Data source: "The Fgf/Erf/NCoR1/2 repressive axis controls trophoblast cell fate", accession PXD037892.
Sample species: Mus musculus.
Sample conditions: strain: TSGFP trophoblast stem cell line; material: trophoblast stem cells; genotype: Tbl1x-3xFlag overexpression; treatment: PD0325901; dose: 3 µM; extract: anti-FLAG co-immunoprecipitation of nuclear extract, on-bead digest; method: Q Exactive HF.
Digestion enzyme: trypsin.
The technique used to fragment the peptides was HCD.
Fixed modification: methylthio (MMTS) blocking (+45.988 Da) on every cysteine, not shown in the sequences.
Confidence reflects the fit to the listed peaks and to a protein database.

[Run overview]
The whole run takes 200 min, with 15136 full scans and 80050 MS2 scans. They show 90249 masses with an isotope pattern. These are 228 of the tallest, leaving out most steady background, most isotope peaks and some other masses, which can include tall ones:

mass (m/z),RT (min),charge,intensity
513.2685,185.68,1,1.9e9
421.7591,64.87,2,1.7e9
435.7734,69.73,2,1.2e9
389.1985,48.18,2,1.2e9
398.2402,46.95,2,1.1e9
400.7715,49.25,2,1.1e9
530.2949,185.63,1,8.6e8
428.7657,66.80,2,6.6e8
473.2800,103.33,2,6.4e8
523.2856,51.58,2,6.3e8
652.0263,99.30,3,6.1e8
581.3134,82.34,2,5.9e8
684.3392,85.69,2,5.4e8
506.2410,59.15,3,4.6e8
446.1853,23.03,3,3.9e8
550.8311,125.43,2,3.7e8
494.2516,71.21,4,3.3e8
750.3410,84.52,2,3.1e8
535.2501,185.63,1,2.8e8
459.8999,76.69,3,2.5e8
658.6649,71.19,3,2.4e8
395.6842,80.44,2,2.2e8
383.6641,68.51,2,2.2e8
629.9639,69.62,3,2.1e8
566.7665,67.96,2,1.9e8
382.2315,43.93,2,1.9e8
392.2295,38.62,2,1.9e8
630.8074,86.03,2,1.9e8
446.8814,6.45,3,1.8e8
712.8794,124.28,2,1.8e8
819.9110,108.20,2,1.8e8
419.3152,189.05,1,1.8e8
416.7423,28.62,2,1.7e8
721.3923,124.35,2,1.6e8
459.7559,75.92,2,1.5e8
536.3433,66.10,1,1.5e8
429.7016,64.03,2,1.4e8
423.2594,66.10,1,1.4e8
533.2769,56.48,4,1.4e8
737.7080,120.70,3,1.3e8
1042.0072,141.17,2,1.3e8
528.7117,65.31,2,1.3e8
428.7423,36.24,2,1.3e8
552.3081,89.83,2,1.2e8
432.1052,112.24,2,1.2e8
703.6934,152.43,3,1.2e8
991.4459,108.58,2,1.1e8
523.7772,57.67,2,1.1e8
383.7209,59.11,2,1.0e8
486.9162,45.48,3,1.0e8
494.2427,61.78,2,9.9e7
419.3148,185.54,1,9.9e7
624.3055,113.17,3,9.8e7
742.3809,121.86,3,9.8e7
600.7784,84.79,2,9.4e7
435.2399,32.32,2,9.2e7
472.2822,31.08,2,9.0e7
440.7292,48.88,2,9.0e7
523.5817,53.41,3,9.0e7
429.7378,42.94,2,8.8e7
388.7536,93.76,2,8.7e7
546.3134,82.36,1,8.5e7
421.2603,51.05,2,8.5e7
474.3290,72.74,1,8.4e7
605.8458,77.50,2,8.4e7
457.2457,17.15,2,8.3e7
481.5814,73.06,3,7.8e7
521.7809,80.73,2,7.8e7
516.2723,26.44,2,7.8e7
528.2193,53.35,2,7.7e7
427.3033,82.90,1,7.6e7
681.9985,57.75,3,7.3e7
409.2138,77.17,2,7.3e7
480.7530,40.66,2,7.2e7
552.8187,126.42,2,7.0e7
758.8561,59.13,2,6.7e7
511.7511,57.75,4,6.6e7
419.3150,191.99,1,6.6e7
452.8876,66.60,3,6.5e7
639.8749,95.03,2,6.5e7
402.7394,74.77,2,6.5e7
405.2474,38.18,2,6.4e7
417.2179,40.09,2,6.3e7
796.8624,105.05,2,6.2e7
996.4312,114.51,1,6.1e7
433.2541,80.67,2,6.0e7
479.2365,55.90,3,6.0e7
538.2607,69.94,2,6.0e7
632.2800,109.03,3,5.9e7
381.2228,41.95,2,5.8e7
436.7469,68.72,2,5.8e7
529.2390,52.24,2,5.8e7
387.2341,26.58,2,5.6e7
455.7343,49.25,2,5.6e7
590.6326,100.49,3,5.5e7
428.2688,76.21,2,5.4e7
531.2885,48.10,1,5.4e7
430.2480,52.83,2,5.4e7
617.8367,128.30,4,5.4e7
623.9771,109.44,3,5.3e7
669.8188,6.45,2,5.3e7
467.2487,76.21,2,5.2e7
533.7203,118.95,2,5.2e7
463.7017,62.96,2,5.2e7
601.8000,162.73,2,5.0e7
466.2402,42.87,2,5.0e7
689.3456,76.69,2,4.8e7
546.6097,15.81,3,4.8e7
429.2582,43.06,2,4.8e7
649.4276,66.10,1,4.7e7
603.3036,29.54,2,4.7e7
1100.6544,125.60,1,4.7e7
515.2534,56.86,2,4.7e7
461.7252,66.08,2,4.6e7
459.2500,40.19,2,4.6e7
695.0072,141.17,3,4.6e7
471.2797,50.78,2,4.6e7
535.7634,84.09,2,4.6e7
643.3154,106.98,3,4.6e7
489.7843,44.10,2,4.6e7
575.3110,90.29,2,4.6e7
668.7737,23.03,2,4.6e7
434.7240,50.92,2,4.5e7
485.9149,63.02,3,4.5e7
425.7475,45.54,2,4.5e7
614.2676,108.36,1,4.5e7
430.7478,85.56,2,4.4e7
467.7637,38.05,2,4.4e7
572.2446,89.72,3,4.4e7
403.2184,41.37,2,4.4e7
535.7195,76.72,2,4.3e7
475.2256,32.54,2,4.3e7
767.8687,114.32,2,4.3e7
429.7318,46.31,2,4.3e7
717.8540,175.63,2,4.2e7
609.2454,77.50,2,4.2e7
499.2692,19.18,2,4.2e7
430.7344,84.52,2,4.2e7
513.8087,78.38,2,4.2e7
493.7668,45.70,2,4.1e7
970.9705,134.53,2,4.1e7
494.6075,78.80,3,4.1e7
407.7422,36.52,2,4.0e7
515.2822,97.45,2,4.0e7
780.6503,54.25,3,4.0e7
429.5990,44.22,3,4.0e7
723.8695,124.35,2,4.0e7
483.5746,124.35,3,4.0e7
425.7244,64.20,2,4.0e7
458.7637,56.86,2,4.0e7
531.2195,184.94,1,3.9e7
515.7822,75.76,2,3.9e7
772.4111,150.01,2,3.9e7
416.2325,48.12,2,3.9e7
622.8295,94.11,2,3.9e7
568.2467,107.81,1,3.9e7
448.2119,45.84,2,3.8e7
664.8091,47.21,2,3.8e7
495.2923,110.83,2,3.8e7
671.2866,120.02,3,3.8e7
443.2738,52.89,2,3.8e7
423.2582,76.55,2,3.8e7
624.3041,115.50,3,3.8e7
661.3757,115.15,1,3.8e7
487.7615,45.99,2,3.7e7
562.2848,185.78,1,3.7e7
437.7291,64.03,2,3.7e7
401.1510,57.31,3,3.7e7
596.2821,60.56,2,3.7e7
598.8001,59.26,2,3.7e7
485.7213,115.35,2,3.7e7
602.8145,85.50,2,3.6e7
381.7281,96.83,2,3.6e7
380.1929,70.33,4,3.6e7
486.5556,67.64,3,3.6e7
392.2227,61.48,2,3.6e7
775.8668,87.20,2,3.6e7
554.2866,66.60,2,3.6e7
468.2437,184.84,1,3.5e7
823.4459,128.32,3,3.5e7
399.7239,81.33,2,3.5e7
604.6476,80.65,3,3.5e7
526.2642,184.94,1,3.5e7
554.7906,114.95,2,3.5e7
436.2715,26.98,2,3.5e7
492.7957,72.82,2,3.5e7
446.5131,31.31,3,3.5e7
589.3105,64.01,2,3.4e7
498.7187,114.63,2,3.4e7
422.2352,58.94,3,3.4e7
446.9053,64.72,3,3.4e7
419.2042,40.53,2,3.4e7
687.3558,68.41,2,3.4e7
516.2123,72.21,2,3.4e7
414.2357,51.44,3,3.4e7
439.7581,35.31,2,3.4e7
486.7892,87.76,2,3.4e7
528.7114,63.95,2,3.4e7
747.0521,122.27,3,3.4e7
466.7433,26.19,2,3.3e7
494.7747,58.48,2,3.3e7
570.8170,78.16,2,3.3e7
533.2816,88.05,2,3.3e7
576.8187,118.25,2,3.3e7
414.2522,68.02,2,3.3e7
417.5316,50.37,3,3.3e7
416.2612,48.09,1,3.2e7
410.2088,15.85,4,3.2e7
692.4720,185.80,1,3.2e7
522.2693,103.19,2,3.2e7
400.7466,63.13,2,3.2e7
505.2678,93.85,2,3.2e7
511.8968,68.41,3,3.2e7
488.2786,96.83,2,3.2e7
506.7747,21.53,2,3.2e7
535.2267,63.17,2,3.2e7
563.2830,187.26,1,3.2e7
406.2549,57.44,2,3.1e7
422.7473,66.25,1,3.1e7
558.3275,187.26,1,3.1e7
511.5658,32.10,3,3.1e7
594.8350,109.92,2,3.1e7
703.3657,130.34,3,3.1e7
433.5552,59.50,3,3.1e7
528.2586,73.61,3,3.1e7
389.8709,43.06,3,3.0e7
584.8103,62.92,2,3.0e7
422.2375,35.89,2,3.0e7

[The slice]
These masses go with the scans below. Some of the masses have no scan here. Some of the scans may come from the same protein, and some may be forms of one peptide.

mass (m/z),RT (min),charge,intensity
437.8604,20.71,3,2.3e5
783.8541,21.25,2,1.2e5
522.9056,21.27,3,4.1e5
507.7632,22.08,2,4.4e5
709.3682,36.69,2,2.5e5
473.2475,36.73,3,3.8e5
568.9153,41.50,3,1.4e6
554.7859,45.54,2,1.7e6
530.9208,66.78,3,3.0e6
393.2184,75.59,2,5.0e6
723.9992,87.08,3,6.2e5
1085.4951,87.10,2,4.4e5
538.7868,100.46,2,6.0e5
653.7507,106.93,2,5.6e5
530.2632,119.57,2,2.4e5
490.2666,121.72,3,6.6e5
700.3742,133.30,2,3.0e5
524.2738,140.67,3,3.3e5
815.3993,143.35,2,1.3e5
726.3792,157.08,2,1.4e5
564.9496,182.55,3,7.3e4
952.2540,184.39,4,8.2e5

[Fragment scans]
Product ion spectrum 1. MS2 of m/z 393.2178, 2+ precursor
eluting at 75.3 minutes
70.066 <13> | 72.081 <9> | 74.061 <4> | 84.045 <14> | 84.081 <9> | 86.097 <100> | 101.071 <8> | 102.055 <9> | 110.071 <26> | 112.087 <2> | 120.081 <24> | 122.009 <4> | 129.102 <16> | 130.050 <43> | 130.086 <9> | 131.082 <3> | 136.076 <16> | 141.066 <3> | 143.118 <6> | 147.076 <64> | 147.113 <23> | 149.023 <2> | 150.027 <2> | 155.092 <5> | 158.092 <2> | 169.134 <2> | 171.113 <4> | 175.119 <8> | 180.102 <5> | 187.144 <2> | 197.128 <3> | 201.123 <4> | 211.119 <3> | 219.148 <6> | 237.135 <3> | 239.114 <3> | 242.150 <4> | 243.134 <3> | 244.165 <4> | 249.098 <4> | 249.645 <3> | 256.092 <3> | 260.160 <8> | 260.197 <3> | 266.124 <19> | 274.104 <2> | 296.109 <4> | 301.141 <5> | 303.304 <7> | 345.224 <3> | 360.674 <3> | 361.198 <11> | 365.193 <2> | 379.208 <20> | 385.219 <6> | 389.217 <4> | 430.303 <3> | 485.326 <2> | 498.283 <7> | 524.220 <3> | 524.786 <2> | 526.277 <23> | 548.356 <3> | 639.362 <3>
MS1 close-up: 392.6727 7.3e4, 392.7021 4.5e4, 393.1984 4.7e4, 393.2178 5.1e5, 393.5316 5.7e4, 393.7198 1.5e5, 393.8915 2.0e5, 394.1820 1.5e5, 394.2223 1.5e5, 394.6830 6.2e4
Explained peaks: nothing assigned
Suggested sequence: unidentified

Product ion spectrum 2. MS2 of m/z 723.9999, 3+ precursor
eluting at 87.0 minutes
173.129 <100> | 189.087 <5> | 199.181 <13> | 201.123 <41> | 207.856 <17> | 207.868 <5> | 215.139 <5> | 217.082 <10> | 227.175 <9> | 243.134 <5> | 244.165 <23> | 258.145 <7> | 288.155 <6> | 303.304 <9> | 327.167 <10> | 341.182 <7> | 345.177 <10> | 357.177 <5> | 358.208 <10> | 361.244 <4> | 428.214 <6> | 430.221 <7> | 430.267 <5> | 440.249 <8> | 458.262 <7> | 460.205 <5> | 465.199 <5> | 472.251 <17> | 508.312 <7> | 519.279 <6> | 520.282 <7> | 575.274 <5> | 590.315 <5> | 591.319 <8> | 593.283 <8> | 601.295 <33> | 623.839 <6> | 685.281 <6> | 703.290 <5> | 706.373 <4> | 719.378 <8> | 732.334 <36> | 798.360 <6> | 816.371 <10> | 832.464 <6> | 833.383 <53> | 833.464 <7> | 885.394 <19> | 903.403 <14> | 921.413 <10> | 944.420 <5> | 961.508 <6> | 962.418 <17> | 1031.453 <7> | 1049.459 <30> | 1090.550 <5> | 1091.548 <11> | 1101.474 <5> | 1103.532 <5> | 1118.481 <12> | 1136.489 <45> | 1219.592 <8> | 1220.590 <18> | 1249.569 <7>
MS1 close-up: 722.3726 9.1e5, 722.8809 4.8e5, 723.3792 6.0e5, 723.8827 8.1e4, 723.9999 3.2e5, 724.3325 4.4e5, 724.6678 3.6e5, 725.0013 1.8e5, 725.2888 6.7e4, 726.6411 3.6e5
Explained peaks: {"a2": 173.129, "int SE-CO": 189.087, "b2": 201.123, "int SE": 217.082, "y2": 244.165, "int SGI": 258.145, "b3": 288.155, "b4-H2O": 327.167, "y3-NH3": 341.182, "b4": 345.177, "y3": 358.208, "a5": 430.267, "b5-H2O": 440.249, "b5": 458.262, "y4": 472.251, "y5": 601.295, "y6": 732.334, "b9-H2O": 816.371, "y7": 833.383, "b10-H2O": 903.403, "b10": 921.413, "y8-H2O": 944.420, "y8": 962.418, "y9-H2O": 1031.453, "y9": 1049.459, "b12-H2O": 1103.532, "y10-H2O": 1118.481, "y10": 1136.489, "y11": 1249.569}
Suggested sequence: TVSGISDSSSLSSETMENNPK [99%]

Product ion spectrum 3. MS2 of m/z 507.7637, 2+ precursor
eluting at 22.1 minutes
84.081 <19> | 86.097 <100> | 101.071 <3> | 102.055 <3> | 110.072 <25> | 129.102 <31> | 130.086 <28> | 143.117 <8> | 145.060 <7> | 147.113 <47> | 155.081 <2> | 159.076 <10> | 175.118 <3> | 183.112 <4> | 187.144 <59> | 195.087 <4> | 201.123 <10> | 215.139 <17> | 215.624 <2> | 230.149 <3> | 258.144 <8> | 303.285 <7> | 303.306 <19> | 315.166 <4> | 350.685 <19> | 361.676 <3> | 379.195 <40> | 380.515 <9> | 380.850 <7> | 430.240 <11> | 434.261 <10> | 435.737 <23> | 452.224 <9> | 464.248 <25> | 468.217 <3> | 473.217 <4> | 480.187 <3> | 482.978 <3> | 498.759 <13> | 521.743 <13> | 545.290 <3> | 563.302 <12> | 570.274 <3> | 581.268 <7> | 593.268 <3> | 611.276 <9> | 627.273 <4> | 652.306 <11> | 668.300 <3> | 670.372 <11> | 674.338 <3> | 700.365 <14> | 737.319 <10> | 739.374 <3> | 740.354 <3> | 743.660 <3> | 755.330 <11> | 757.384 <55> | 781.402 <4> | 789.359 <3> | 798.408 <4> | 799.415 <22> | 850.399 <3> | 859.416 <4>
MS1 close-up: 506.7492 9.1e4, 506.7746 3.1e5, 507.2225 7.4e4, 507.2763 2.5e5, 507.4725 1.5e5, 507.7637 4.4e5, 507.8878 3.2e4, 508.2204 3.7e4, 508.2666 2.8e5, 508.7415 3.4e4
Explained peaks: {"immonium K-NH3": 84.081, "immonium L/I": 86.097, "immonium E": 102.055, "immonium H": 110.072, "y1-H2O": 129.102, "y1-NH3": 130.086, "b2": 145.060, "y1": 147.113, "int SL-H2O": 183.112, "int GH": 195.087, "int SL": 201.123, "a3": 230.149, "b3": 258.144, "b4": 315.166, "y6 2+": 350.685, "y7 2+": 379.195, "y4": 434.261, "y8 2+": 435.737, "b5": 452.224, "y9 2+": 464.248, "prec-H2O 2+": 498.759, "y5-H2O": 545.290, "y5": 563.302, "b6": 581.268, "b7": 668.300, "y6": 700.365, "b8-H2O": 737.319, "y7-H2O": 739.374, "y7-NH3": 740.354, "b8": 755.330, "y7": 757.384, "b9-H2O": 850.399}
Suggested sequence: SGIGHESSLK [99%]

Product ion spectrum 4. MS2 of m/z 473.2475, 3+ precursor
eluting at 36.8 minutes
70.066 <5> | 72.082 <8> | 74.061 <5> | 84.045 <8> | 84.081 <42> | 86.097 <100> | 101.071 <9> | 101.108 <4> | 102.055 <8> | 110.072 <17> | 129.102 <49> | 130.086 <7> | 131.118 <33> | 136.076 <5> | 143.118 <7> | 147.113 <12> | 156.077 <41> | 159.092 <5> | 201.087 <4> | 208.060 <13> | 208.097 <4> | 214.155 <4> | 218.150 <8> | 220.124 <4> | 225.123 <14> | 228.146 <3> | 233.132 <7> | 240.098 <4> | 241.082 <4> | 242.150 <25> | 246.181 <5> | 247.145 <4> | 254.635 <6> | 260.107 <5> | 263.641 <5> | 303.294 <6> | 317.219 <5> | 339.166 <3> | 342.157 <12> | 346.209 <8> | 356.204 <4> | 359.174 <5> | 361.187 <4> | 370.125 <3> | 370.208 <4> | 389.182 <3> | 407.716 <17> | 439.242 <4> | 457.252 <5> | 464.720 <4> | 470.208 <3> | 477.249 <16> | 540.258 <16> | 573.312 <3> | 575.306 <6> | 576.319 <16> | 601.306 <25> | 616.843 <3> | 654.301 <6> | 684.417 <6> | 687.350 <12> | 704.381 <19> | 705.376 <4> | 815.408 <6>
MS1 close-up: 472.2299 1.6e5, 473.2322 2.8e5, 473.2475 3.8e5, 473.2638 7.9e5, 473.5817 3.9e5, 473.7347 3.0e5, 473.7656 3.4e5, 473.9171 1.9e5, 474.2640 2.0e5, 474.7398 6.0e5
Explained peaks: {"immonium V": 72.082, "y1 2+": 74.061, "immonium E-H2O": 84.045, "immonium K-NH3": 84.081, "immonium L/I": 86.097, "immonium Q": 101.071, "immonium K": 101.108, "immonium E": 102.055, "y1-H2O": 129.102, "y1-NH3": 130.086, "y1": 147.113, "b4-H2O 2+": 220.124, "b2": 228.146, "y2": 246.181, "b5-H2O 2+": 263.641, "y3": 317.219, "b3": 356.204, "b4-H2O": 439.242, "b4": 457.252, "a6": 573.312, "y5": 575.306, "b6": 601.306}
Suggested sequence: RAQTSGIEEEAVK [99%]
Likely co-fragmented peptide: LQQVMQAK, charge 2, m/z 473.26; its peaks: y2 218.150, b2 242.150, y3 346.209, b3 370.208, y4 477.249, y5 576.319, y6 704.381

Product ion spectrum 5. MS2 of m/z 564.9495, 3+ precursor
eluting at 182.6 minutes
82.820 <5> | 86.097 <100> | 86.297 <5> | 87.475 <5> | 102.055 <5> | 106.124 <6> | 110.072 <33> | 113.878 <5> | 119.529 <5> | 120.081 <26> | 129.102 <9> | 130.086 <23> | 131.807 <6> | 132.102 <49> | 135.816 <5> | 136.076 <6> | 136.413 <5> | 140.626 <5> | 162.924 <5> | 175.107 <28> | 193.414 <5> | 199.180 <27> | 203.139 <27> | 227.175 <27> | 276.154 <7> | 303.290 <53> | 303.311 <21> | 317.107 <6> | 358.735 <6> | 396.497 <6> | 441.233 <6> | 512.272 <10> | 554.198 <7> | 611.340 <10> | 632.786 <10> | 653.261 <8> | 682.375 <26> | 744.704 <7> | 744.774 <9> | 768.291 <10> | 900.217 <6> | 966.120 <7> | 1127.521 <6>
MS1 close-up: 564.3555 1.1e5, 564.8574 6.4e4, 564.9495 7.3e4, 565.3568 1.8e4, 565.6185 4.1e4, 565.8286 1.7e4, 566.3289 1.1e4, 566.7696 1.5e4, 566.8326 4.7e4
Explained peaks: {"immonium L/I": 86.097, "immonium E": 102.055, "immonium H": 110.072, "immonium F": 120.081, "y1-H2O": 129.102, "y1-NH3": 130.086, "a2": 175.107, "int LL-CO": 199.180, "int LL": 227.175, "y2": 276.154, "y4": 554.198, "y10 2+": 632.786, "y5": 653.261, "y6": 768.291, "y9": 1127.521}
Suggested sequence: TTLLHFLVDVCEEK [90%]

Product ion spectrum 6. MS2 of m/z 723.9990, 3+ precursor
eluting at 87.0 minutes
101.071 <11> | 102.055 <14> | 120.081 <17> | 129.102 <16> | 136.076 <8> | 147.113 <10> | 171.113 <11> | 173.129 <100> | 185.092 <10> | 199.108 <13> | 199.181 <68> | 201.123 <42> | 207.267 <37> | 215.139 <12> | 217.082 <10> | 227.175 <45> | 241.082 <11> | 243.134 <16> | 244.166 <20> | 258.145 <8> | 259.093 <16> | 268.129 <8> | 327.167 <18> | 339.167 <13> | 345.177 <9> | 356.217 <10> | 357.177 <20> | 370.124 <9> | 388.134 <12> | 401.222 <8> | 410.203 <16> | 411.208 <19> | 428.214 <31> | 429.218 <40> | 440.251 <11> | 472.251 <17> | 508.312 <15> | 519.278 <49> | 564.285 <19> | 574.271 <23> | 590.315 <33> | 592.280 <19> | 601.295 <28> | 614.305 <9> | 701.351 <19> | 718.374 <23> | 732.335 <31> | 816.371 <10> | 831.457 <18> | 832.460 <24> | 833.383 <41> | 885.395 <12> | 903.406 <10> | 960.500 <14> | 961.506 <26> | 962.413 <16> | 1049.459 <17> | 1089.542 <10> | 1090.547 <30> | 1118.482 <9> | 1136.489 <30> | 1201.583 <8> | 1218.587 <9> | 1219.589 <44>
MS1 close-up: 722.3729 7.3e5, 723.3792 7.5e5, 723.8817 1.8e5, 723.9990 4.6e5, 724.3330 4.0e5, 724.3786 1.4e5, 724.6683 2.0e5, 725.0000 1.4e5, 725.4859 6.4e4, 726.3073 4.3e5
The same precursor as scan 2 and at about the same time. Shared peaks include scan 2's b4, y2, y4, y5, y6, y7, y9 and y10.
Explained peaks: {"immonium E": 102.055, "y1-H2O": 129.102, "y1": 147.113, "a2": 173.129, "b2": 201.123, "y2": 244.166, "int SGI": 258.145, "b4-H2O": 327.167, "b4": 345.177, "b5-H2O": 440.251, "y4": 472.251, "y5": 601.295, "y6": 732.335, "b9-H2O": 816.371, "y7": 833.383, "b10-H2O": 903.406, "y9": 1049.459, "y10-H2O": 1118.482, "y10": 1136.489}
Suggested sequence: TVSGISDSSSLSSETMENNPK [98%]

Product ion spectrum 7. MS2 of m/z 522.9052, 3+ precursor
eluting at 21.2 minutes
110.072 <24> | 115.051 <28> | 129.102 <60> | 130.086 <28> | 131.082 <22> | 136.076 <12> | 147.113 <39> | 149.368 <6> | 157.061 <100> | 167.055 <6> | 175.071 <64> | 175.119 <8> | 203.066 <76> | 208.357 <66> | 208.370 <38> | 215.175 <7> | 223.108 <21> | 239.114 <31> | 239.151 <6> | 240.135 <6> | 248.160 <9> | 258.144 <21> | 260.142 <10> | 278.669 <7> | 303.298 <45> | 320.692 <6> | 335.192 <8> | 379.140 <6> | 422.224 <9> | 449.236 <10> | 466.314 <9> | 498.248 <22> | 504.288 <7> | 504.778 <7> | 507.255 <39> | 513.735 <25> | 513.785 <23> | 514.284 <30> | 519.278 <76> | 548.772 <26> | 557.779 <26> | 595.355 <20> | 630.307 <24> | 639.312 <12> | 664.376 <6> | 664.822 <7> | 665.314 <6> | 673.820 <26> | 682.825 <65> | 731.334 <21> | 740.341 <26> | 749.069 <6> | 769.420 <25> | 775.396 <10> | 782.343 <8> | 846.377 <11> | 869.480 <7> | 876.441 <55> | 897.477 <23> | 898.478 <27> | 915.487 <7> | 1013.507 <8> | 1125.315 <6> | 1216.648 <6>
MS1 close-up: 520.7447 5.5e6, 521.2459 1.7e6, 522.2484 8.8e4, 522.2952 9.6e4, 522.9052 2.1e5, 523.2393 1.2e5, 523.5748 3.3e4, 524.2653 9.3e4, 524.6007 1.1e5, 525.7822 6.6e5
Explained peaks: {"immonium H": 110.072, "y1-H2O": 129.102, "y1-NH3": 130.086, "immonium Y": 136.076, "y1": 147.113, "a2": 175.071, "b2": 203.066, "int TH": 239.114, "y2": 248.160, "y5 2+": 260.142, "y3": 335.192, "y4": 422.224, "y9-H2O 2+": 498.248, "y9 2+": 507.255, "y5": 519.278, "y10-H2O 2+": 548.772, "y10 2+": 557.779, "y6-NH3": 630.307, "y11 2+": 639.312, "y12-H2O 2+": 673.820, "y12 2+": 682.825, "y13-H2O 2+": 731.334, "y13 2+": 740.341, "y7": 775.396, "y8": 876.441, "y9": 1013.507}
Suggested sequence: SDSYTHTQQPSSTK [99%]
Likely co-fragmented peptide: RLPVESSQK, charge 2, m/z 522.29; its peaks: y4 449.236, b4 466.314, b5 595.355, b7 769.420, b8 897.477

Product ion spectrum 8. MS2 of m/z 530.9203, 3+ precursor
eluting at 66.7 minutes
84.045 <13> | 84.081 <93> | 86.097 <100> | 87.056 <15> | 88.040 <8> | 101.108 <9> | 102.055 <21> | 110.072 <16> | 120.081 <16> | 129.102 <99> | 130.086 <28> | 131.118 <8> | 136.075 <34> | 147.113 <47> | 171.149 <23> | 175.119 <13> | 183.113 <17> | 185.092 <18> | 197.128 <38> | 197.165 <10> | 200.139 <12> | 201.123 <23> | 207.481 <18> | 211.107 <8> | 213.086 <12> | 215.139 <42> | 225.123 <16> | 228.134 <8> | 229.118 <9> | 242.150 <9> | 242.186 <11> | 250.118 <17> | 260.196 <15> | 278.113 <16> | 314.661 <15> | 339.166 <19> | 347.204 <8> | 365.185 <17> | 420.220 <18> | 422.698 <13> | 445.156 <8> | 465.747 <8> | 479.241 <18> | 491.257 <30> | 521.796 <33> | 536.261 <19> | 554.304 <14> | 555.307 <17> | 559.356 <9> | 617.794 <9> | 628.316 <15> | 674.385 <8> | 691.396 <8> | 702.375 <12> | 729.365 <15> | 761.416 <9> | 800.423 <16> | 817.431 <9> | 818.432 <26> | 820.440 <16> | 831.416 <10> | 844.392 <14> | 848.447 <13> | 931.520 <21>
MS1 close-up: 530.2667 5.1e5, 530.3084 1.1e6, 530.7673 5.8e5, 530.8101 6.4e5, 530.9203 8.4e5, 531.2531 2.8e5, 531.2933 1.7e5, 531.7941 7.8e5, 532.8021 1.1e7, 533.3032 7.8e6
Explained peaks: {"immonium E-H2O": 84.045, "immonium L/I": 86.097, "immonium N": 87.056, "immonium D": 88.040, "a1": 102.055, "immonium H": 110.072, "immonium Y": 136.075, "y1": 175.119, "a2": 215.139, "b2-H2O": 225.123, "y6 2+": 314.661, "b3-H2O": 339.166, "y7 2+": 365.185, "y4": 420.220, "y8 2+": 422.698, "y9 2+": 479.241, "y5": 491.257, "y10 2+": 536.261, "y11 2+": 617.794, "y6": 628.316, "y7": 729.365, "y8": 844.392}
Suggested sequence: ELNYNLDTHASTGR [99%]
Likely co-fragmented peptide: DPSSDLVATR, charge 2, m/z 530.77; its peaks: b2 213.086, y3 347.204, y5 559.356, y6 674.385, y7 761.416, y8 848.447

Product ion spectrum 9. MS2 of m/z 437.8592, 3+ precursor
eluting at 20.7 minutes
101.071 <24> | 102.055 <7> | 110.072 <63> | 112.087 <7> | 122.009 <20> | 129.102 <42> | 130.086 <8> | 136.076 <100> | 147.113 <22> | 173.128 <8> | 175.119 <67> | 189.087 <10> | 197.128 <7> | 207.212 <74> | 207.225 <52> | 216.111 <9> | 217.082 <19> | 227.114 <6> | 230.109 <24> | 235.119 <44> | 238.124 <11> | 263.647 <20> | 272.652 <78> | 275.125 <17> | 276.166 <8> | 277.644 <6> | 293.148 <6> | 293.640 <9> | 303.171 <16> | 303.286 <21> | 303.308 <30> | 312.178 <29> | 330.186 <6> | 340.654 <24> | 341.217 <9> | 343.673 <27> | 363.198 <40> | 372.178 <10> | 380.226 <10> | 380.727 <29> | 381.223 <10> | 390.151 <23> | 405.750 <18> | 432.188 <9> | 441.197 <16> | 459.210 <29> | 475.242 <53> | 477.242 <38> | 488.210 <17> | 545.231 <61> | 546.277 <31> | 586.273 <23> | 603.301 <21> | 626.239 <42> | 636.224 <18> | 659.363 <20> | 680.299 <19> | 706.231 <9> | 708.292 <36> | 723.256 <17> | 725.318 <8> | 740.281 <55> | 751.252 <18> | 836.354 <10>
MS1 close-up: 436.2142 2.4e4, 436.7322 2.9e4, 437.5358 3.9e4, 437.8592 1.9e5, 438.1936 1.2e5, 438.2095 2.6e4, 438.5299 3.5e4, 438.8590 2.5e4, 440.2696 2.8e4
Explained peaks: {"immonium H": 110.072, "immonium R-NH3": 112.087, "y1": 175.119, "b4 2+": 230.109, "b2": 235.119, "y2": 276.166, "b5-H2O 2+": 277.644, "b6 2+": 343.673, "y3": 363.198, "b3": 372.178, "prec-NH3 3+": 432.188, "b4-H2O": 441.197, "b4": 459.210, "int HHSI": 475.242, "y4": 477.242, "y5": 626.239, "y6-NH3": 723.256, "y6": 740.281}
Suggested sequence: PHHSINCNSTR [99%]

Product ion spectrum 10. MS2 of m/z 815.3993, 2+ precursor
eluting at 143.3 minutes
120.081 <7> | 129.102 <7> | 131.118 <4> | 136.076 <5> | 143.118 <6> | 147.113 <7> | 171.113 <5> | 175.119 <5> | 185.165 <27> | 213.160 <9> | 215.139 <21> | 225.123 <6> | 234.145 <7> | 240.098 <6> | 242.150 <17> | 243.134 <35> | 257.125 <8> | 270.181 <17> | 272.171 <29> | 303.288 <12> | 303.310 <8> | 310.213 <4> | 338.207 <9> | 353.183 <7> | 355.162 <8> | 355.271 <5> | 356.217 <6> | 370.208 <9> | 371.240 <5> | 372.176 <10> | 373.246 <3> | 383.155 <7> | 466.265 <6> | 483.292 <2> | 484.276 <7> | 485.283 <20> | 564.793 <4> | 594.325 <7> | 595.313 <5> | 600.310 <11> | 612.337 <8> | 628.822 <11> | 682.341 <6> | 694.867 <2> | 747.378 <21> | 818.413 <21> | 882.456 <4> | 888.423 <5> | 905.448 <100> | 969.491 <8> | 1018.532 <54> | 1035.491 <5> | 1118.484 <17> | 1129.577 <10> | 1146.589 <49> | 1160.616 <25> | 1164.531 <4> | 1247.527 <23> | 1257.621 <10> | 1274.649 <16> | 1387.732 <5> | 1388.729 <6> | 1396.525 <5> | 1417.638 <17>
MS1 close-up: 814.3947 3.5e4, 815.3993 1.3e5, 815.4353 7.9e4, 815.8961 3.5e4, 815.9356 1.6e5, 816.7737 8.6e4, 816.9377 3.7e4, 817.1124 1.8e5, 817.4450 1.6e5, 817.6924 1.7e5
Explained peaks: {"y1-H2O": 129.102, "immonium Y": 136.076, "y1": 147.113, "a2": 185.165, "b2": 213.160, "b3": 270.181, "y5": 595.313, "y6": 682.341, "y8": 882.456, "y9": 969.491, "b10": 1035.491, "y10": 1118.484, "y11": 1247.527, "y13": 1417.638}
Suggested sequence: VIGIECSSISDYAVK [99%]
Likely co-fragmented peptide: ELLQQISAFDNVPR, charge 2, m/z 815.43; its peaks: y1 175.119, b2 243.134, y2 272.171, b3 356.217, y3 371.240, b4 484.276, y4 485.283, y5 600.310, b5 612.337, y6 747.378, y7 818.413, y8 905.448, y9 1018.532, y10 1146.589, y11 1274.649, y12 1387.732

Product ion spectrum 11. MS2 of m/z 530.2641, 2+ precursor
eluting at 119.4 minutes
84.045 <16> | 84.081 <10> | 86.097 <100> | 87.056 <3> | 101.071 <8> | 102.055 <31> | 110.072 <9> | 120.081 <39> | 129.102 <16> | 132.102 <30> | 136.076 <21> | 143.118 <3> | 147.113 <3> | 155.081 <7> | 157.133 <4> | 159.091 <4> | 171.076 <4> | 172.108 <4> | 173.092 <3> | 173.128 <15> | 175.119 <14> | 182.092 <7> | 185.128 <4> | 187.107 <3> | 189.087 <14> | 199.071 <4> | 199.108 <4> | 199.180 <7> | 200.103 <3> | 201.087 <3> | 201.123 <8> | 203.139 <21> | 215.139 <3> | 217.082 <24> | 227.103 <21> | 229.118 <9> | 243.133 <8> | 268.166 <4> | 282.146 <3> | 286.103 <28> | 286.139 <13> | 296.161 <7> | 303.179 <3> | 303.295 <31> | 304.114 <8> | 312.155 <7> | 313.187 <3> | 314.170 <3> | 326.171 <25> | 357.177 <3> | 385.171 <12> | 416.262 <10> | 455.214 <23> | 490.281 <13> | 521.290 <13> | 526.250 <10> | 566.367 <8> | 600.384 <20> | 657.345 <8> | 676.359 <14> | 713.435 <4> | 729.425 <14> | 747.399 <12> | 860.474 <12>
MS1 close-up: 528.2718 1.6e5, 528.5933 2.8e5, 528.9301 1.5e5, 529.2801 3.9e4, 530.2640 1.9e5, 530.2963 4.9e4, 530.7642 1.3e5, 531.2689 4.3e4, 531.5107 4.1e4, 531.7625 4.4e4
Explained peaks: {"immonium E-H2O": 84.045, "immonium L/I": 86.097, "immonium E": 102.055, "y1": 132.102, "y2-H2O": 185.128, "a2": 189.087, "b2-H2O": 199.071, "y2": 203.139, "b2": 217.082, "b3-H2O": 286.103, "b3": 304.114, "y3-H2O": 314.170, "int VPE": 326.171, "b4-H2O": 385.171, "int PEVE": 455.214, "int PEVEA": 526.250, "y6": 657.345}
Suggested sequence: SESVPEVEAL [99%]

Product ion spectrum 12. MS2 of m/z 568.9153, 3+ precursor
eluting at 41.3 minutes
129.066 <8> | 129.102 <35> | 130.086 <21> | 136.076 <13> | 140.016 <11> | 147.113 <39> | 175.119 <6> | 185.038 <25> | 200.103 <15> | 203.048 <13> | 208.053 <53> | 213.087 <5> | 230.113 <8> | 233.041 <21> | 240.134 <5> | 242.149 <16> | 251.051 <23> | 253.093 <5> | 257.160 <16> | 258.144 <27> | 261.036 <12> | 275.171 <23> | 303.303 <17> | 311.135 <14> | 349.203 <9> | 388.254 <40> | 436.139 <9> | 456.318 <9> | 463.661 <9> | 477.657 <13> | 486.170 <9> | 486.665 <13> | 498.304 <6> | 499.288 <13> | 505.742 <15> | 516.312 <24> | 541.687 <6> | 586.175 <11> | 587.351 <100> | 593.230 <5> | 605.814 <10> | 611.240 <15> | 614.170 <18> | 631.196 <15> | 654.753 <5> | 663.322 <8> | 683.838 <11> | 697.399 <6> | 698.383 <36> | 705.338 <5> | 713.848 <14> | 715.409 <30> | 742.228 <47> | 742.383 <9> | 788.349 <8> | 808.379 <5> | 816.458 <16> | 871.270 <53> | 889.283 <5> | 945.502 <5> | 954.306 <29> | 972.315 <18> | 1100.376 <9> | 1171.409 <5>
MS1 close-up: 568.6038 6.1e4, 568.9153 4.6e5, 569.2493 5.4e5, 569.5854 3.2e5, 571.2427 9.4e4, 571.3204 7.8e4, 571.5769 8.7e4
Explained peaks: {"y1-H2O": 129.102, "y1-NH3": 130.086, "y1": 147.113, "int QA": 200.103, "int TQ": 230.113, "int QL": 242.149, "a2": 251.051, "int DH": 253.093, "y2-H2O": 257.160, "y2-NH3": 258.144, "b2-H2O": 261.036, "y2": 275.171, "y3": 388.254, "b7-H2O 2+": 436.139, "b8-H2O 2+": 486.665, "y4-H2O": 498.304, "y4-NH3": 499.288, "y4": 516.312, "y5": 587.351, "y10 2+": 605.814, "b5-H2O": 614.170, "y11 2+": 663.322, "y6-NH3": 698.383, "y12-NH3 2+": 705.338, "y12 2+": 713.848, "y6": 715.409, "b6-H2O": 742.228, "y13 2+": 788.349, "y7": 816.458, "b7-H2O": 871.270, "b7": 889.283, "y8": 945.502, "b8-H2O": 972.315, "b9-H2O": 1100.376, "b10-H2O": 1171.409}
Suggested sequence: ECTDHQETQAQLQK [99%]

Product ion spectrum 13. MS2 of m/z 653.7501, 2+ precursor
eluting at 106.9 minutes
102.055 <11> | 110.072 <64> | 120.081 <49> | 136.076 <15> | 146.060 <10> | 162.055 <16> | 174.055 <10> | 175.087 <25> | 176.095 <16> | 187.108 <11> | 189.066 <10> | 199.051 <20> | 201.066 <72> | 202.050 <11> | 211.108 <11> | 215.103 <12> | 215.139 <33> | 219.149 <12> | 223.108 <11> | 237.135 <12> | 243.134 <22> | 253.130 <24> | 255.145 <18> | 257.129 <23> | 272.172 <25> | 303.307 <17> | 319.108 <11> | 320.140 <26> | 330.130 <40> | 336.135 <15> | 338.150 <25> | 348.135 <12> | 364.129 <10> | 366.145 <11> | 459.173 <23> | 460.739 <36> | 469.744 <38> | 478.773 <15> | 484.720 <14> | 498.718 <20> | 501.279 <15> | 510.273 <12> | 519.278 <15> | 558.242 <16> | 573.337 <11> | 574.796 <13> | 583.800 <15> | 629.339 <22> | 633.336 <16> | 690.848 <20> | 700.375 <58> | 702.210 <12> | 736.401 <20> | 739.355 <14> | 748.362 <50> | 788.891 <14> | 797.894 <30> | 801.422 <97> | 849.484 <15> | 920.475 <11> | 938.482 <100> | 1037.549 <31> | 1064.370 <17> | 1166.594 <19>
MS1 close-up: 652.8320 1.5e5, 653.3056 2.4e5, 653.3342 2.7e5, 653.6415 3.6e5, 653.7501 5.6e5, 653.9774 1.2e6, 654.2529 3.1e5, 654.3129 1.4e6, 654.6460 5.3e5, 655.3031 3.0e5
Explained peaks: {"immonium E": 102.055, "immonium F": 120.081, "a2": 215.139, "b2": 243.134, "y5": 702.210, "y8": 1064.370}
Suggested sequence: LENTFCCQEK [60%]

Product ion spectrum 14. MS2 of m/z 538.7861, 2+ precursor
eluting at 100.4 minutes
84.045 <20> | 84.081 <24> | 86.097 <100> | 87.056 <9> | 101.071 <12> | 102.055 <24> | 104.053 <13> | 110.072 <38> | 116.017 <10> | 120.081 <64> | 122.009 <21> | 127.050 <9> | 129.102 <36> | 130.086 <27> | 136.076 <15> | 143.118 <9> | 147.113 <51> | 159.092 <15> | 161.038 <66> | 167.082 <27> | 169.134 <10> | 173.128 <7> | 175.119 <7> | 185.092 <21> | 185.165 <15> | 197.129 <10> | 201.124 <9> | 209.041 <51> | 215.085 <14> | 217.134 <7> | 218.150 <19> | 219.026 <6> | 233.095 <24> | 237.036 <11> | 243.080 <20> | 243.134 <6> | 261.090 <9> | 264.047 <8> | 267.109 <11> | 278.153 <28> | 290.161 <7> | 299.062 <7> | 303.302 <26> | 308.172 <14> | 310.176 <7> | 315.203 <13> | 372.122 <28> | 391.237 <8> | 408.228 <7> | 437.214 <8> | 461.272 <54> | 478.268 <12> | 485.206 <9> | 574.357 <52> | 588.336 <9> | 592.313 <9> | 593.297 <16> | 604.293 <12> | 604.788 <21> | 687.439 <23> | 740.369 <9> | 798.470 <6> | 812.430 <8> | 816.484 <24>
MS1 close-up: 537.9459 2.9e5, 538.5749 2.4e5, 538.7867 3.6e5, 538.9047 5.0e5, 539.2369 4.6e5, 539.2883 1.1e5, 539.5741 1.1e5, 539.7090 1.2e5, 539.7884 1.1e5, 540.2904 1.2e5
Explained peaks: {"immonium E-H2O": 84.045, "immonium K-NH3": 84.081, "immonium L/I": 86.097, "a1": 102.055, "immonium M": 104.053, "y1-H2O": 129.102, "y1-NH3": 130.086, "y1": 147.113, "y2-NH3": 201.124, "y2": 218.150, "a2": 233.095, "b2-H2O": 243.080, "b2": 261.090, "b3-H2O": 372.122, "y5": 461.272, "b4-H2O": 485.206, "y6": 574.357, "y7": 687.439, "y8-H2O": 798.470, "y8": 816.484}
Suggested sequence: EMELLGSVAK [99%]

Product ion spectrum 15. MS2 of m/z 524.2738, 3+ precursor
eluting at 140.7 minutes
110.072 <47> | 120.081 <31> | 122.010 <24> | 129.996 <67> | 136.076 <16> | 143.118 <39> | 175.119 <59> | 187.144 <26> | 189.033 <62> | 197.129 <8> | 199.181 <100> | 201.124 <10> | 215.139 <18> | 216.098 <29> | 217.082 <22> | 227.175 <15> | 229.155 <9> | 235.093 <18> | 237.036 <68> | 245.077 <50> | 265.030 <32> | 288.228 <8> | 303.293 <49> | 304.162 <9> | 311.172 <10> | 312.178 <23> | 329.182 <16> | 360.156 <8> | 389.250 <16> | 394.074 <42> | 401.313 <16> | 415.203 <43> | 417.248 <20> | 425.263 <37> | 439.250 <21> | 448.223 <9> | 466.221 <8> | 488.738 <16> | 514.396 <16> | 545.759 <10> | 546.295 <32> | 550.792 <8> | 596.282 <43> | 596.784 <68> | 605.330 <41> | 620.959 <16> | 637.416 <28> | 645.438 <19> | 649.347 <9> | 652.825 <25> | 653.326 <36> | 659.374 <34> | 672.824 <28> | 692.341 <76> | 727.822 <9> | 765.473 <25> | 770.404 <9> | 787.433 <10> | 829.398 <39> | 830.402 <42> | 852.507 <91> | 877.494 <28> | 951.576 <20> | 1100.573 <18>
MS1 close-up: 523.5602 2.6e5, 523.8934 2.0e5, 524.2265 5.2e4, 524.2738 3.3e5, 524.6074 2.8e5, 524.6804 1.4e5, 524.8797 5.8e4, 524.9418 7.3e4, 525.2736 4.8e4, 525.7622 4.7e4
Explained peaks: {"immonium H": 110.072, "y1": 175.119, "a2": 199.181, "b2": 227.175, "int SQI-H2O": 311.172, "y2": 312.178, "int SQI": 329.182, "int DEC": 394.074, "y3": 425.263, "y9 2+": 550.792, "y5": 637.416, "y11 2+": 672.824, "y6": 765.473, "y7": 852.507, "y8": 951.576, "y9": 1100.573}
Suggested sequence: LIDECVSQIVLHR [99%]

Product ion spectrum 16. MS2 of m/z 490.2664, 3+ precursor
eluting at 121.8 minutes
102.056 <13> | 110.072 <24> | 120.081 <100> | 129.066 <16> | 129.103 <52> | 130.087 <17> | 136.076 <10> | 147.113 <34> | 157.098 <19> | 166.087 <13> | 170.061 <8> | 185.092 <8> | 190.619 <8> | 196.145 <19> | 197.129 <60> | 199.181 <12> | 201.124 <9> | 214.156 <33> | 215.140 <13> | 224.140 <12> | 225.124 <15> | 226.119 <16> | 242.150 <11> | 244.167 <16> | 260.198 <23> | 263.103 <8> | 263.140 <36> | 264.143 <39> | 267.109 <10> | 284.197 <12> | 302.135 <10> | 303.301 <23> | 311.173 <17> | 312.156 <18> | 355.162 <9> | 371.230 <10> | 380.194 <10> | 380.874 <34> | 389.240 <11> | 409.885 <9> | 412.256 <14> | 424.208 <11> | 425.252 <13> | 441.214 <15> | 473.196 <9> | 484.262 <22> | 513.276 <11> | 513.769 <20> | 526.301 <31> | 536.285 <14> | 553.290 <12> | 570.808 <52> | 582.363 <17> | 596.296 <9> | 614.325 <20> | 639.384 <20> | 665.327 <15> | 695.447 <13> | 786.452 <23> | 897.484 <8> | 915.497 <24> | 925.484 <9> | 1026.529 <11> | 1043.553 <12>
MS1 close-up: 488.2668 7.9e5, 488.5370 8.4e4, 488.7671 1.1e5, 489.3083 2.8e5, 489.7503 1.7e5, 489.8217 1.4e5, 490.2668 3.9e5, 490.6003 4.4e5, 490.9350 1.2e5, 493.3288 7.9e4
Explained peaks: {"immonium E": 102.056, "immonium H": 110.072, "immonium F": 120.081, "y1-H2O": 129.103, "y1-NH3": 130.087, "y1": 147.113, "int SP-CO": 157.098, "int SP": 185.092, "int IS": 201.124, "a2": 214.156, "b2-H2O": 224.140, "b2-NH3": 225.124, "int PQ": 226.119, "b2": 242.150, "y2": 260.198, "int HE": 267.109, "b3-H2O": 311.173, "b3-NH3": 312.156, "int PQE": 355.162, "y3-H2O": 371.230, "int LHE": 380.194, "y9 3+": 380.874, "y3": 389.240, "y10 3+": 409.885, "prec-H2O 3+": 484.262, "y8-H2O 2+": 513.276, "y8-NH3 2+": 513.769, "y4": 526.301, "b5-H2O": 536.285, "y9 2+": 570.808, "b10-H2O 2+": 596.296, "y10 2+": 614.325, "y5": 639.384, "b6-H2O": 665.327, "y6": 786.452, "y7-H2O": 897.484, "y7": 915.497, "b8-H2O": 925.484, "y8-NH3": 1026.529, "y8": 1043.553}
Suggested sequence: QISPQEFLHELK [99%]
Likely co-fragmented peptide: LGLLGLPAPK, charge 2, m/z 489.82; its peaks: y2 244.167, b3 284.197, y4 412.256, y6 582.363, y7 695.447

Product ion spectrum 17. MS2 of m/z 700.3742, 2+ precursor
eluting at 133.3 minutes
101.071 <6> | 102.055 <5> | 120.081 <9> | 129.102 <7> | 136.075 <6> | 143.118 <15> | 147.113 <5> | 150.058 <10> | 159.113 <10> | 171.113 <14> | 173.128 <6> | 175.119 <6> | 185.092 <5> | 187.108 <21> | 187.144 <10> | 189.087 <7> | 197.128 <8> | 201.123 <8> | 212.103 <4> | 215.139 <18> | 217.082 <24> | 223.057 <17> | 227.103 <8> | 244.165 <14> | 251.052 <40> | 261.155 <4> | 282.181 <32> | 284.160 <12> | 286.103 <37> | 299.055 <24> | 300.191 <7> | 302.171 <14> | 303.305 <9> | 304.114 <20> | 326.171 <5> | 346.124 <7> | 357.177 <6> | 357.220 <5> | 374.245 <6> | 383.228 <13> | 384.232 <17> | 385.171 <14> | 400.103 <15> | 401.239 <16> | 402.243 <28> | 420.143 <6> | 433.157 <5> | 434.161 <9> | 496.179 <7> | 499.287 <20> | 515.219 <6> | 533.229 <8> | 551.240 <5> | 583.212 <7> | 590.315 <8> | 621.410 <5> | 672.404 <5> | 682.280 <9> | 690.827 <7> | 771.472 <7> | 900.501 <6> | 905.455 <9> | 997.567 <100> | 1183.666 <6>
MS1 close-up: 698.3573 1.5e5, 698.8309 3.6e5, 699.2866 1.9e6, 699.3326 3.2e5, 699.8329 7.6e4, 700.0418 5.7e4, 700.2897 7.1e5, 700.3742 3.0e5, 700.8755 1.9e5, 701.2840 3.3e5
Relative to scan 11, the neutral mass is about 340.22 Da heavier. The peaks in common include scan 11's b2 and b3. Shifted by that mass: scan 11's y6 to 997.567 (y9 here).
Explained peaks: {"immonium E": 102.055, "y1": 175.119, "a2": 189.087, "b2": 217.082, "int SVP": 284.160, "b3-H2O": 286.103, "b3": 304.114, "int VPE": 326.171, "b4-H2O": 385.171, "y9 2+": 499.287, "y6": 672.404, "y7": 771.472, "y9": 997.567, "y11": 1183.666}
Suggested sequence: SESVPEVEALLAR [99%]

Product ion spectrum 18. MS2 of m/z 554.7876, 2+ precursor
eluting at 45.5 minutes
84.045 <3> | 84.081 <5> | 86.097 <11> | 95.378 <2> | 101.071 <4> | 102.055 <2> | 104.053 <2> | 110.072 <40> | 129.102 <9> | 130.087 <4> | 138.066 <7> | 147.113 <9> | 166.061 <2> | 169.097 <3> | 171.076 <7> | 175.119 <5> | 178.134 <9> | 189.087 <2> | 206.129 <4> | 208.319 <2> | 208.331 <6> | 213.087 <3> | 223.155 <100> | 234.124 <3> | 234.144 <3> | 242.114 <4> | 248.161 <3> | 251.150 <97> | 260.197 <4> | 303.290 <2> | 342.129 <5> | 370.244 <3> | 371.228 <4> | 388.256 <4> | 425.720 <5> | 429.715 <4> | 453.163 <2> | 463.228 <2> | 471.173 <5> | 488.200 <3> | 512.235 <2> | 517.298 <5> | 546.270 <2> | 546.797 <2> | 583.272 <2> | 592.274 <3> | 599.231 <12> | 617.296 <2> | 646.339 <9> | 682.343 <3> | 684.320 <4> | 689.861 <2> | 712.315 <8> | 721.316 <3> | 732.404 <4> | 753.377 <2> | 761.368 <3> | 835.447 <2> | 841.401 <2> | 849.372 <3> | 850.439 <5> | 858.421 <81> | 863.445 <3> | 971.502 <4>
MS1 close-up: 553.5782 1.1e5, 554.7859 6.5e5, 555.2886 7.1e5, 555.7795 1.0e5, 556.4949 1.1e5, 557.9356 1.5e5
Explained peaks: {"immonium E-H2O": 84.045, "immonium K-NH3": 84.081, "immonium L/I": 86.097, "immonium Q": 101.071, "immonium E": 102.055, "immonium H": 110.072, "y1-H2O": 129.102, "y1-NH3": 130.087, "y1": 147.113, "int PD": 213.087, "a2": 223.155, "b2": 251.150, "y2": 260.197, "int PDE": 342.129, "y3-H2O": 370.244, "y3-NH3": 371.228, "y3": 388.256, "y7 2+": 429.715, "b4": 463.228, "int PDEE": 471.173, "y4": 517.298, "prec-NH3 2+": 546.270, "b5": 592.274, "int PDEEQ": 599.231, "y5": 646.339, "int PDEEQL": 712.315, "b6": 721.316, "y6": 761.368, "y7-NH3": 841.401, "b7": 849.372, "y7": 858.421, "y8": 971.502}
Suggested sequence: HLPDEEQLK [99%]

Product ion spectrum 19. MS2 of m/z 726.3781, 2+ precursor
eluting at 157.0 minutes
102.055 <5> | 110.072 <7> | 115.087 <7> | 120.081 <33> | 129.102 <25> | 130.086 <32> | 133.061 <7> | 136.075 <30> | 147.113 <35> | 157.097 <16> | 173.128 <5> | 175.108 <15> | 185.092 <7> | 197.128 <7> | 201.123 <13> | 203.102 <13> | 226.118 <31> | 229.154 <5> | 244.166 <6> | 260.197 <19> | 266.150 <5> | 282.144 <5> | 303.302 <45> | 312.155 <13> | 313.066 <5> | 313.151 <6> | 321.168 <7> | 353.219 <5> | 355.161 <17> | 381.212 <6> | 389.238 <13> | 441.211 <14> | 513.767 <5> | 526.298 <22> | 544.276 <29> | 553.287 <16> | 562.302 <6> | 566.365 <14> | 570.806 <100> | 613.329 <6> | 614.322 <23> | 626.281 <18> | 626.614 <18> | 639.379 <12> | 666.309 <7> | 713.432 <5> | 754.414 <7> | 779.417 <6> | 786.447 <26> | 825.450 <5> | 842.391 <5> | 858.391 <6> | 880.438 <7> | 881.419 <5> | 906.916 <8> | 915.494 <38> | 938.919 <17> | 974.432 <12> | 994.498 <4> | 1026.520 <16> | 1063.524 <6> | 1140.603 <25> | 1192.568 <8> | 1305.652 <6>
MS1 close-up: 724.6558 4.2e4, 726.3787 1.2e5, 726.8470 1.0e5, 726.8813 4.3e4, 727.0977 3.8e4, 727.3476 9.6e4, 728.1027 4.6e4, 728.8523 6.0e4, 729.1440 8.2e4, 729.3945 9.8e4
Compared with scan 16, this peptide measures about 17.04 Da lighter. Shared peaks include that scan's y2, y3, y4, y5, y6, y7, y9 2+ and y10 2+.
Explained peaks: {"immonium E": 102.055, "immonium H": 110.072, "immonium F": 120.081, "y1-H2O": 129.102, "y1-NH3": 130.086, "y1": 147.113, "int SP-CO": 157.097, "int IS-CO": 173.128, "int SP": 185.092, "a2": 197.128, "int IS": 201.123, "int PQ": 226.118, "y2": 260.197, "b3": 312.155, "int SPQ": 313.151, "int PQE": 355.161, "y3": 389.238, "y8-NH3 2+": 513.767, "y4": 526.298, "y9 2+": 570.806, "y10 2+": 614.322, "y5": 639.379, "b6": 666.309, "y6": 786.447, "y7": 915.494, "y8-NH3": 1026.520, "b9": 1063.524, "y9": 1140.603, "b10": 1192.568, "b11": 1305.652}
Suggested sequence: (-17.03)-QISPQEFLHELK [99%]

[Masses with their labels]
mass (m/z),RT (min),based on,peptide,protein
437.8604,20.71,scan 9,PHHSINCNSTR,Diaph3
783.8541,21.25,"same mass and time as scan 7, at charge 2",SDSYTHTQQPSSTK,Mllt10
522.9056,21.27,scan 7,SDSYTHTQQPSSTK,Mllt10
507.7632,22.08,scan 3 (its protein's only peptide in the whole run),SGIGHESSLK,Gpatch11 (rests on one peptide)
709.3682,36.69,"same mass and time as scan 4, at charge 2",RAQTSGIEEEAVK,Mllt10
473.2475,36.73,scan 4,RAQTSGIEEEAVK,Mllt10
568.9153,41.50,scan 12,ECTDHQETQAQLQK,Diaph3
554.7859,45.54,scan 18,HLPDEEQLK,Diaph3
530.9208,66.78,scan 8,ELNYNLDTHASTGR,Diaph3
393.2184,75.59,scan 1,not assigned,-
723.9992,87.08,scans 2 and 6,TVSGISDSSSLSSETMENNPK,Diaph3
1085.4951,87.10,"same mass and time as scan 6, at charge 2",TVSGISDSSSLSSETMENNPK,Diaph3
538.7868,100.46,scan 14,EMELLGSVAK,Diaph3
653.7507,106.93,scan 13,LENTFCCQEK (uncertain),"Diaph3, if the peptide is right"
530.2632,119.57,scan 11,SESVPEVEAL,Diaph3
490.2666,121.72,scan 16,QISPQEFLHELK,Diaph3
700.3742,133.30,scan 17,SESVPEVEALLAR,Diaph3
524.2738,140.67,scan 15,LIDECVSQIVLHR,Diaph3
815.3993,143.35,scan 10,VIGIECSSISDYAVK,Prmt1
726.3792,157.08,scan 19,(-17.03)-QISPQEFLHELK,Diaph3
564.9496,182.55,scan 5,TTLLHFLVDVCEEK,Diaph3
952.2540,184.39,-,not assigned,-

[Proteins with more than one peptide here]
- Scans 2, 5, 6, 8, 9, 11, 12, 14, 15, 16, 17, 18 and 19: 11 peptides of Protein diaphanous homolog 3 (Diaph3, Q9Z207). These scans cover residues 74-94, 152-163, 439-451, 498-511, 739-747, 859-872, 1098-1108, 1114-1127 and 1145-1167 of its 1171 residues. Scan 13 may belong here too.
- Scans 4 and 7: 2 peptides of Protein AF-10 (Mllt10, O54826). These scans cover residues 384-397 and 452-464 of its 1068 residues.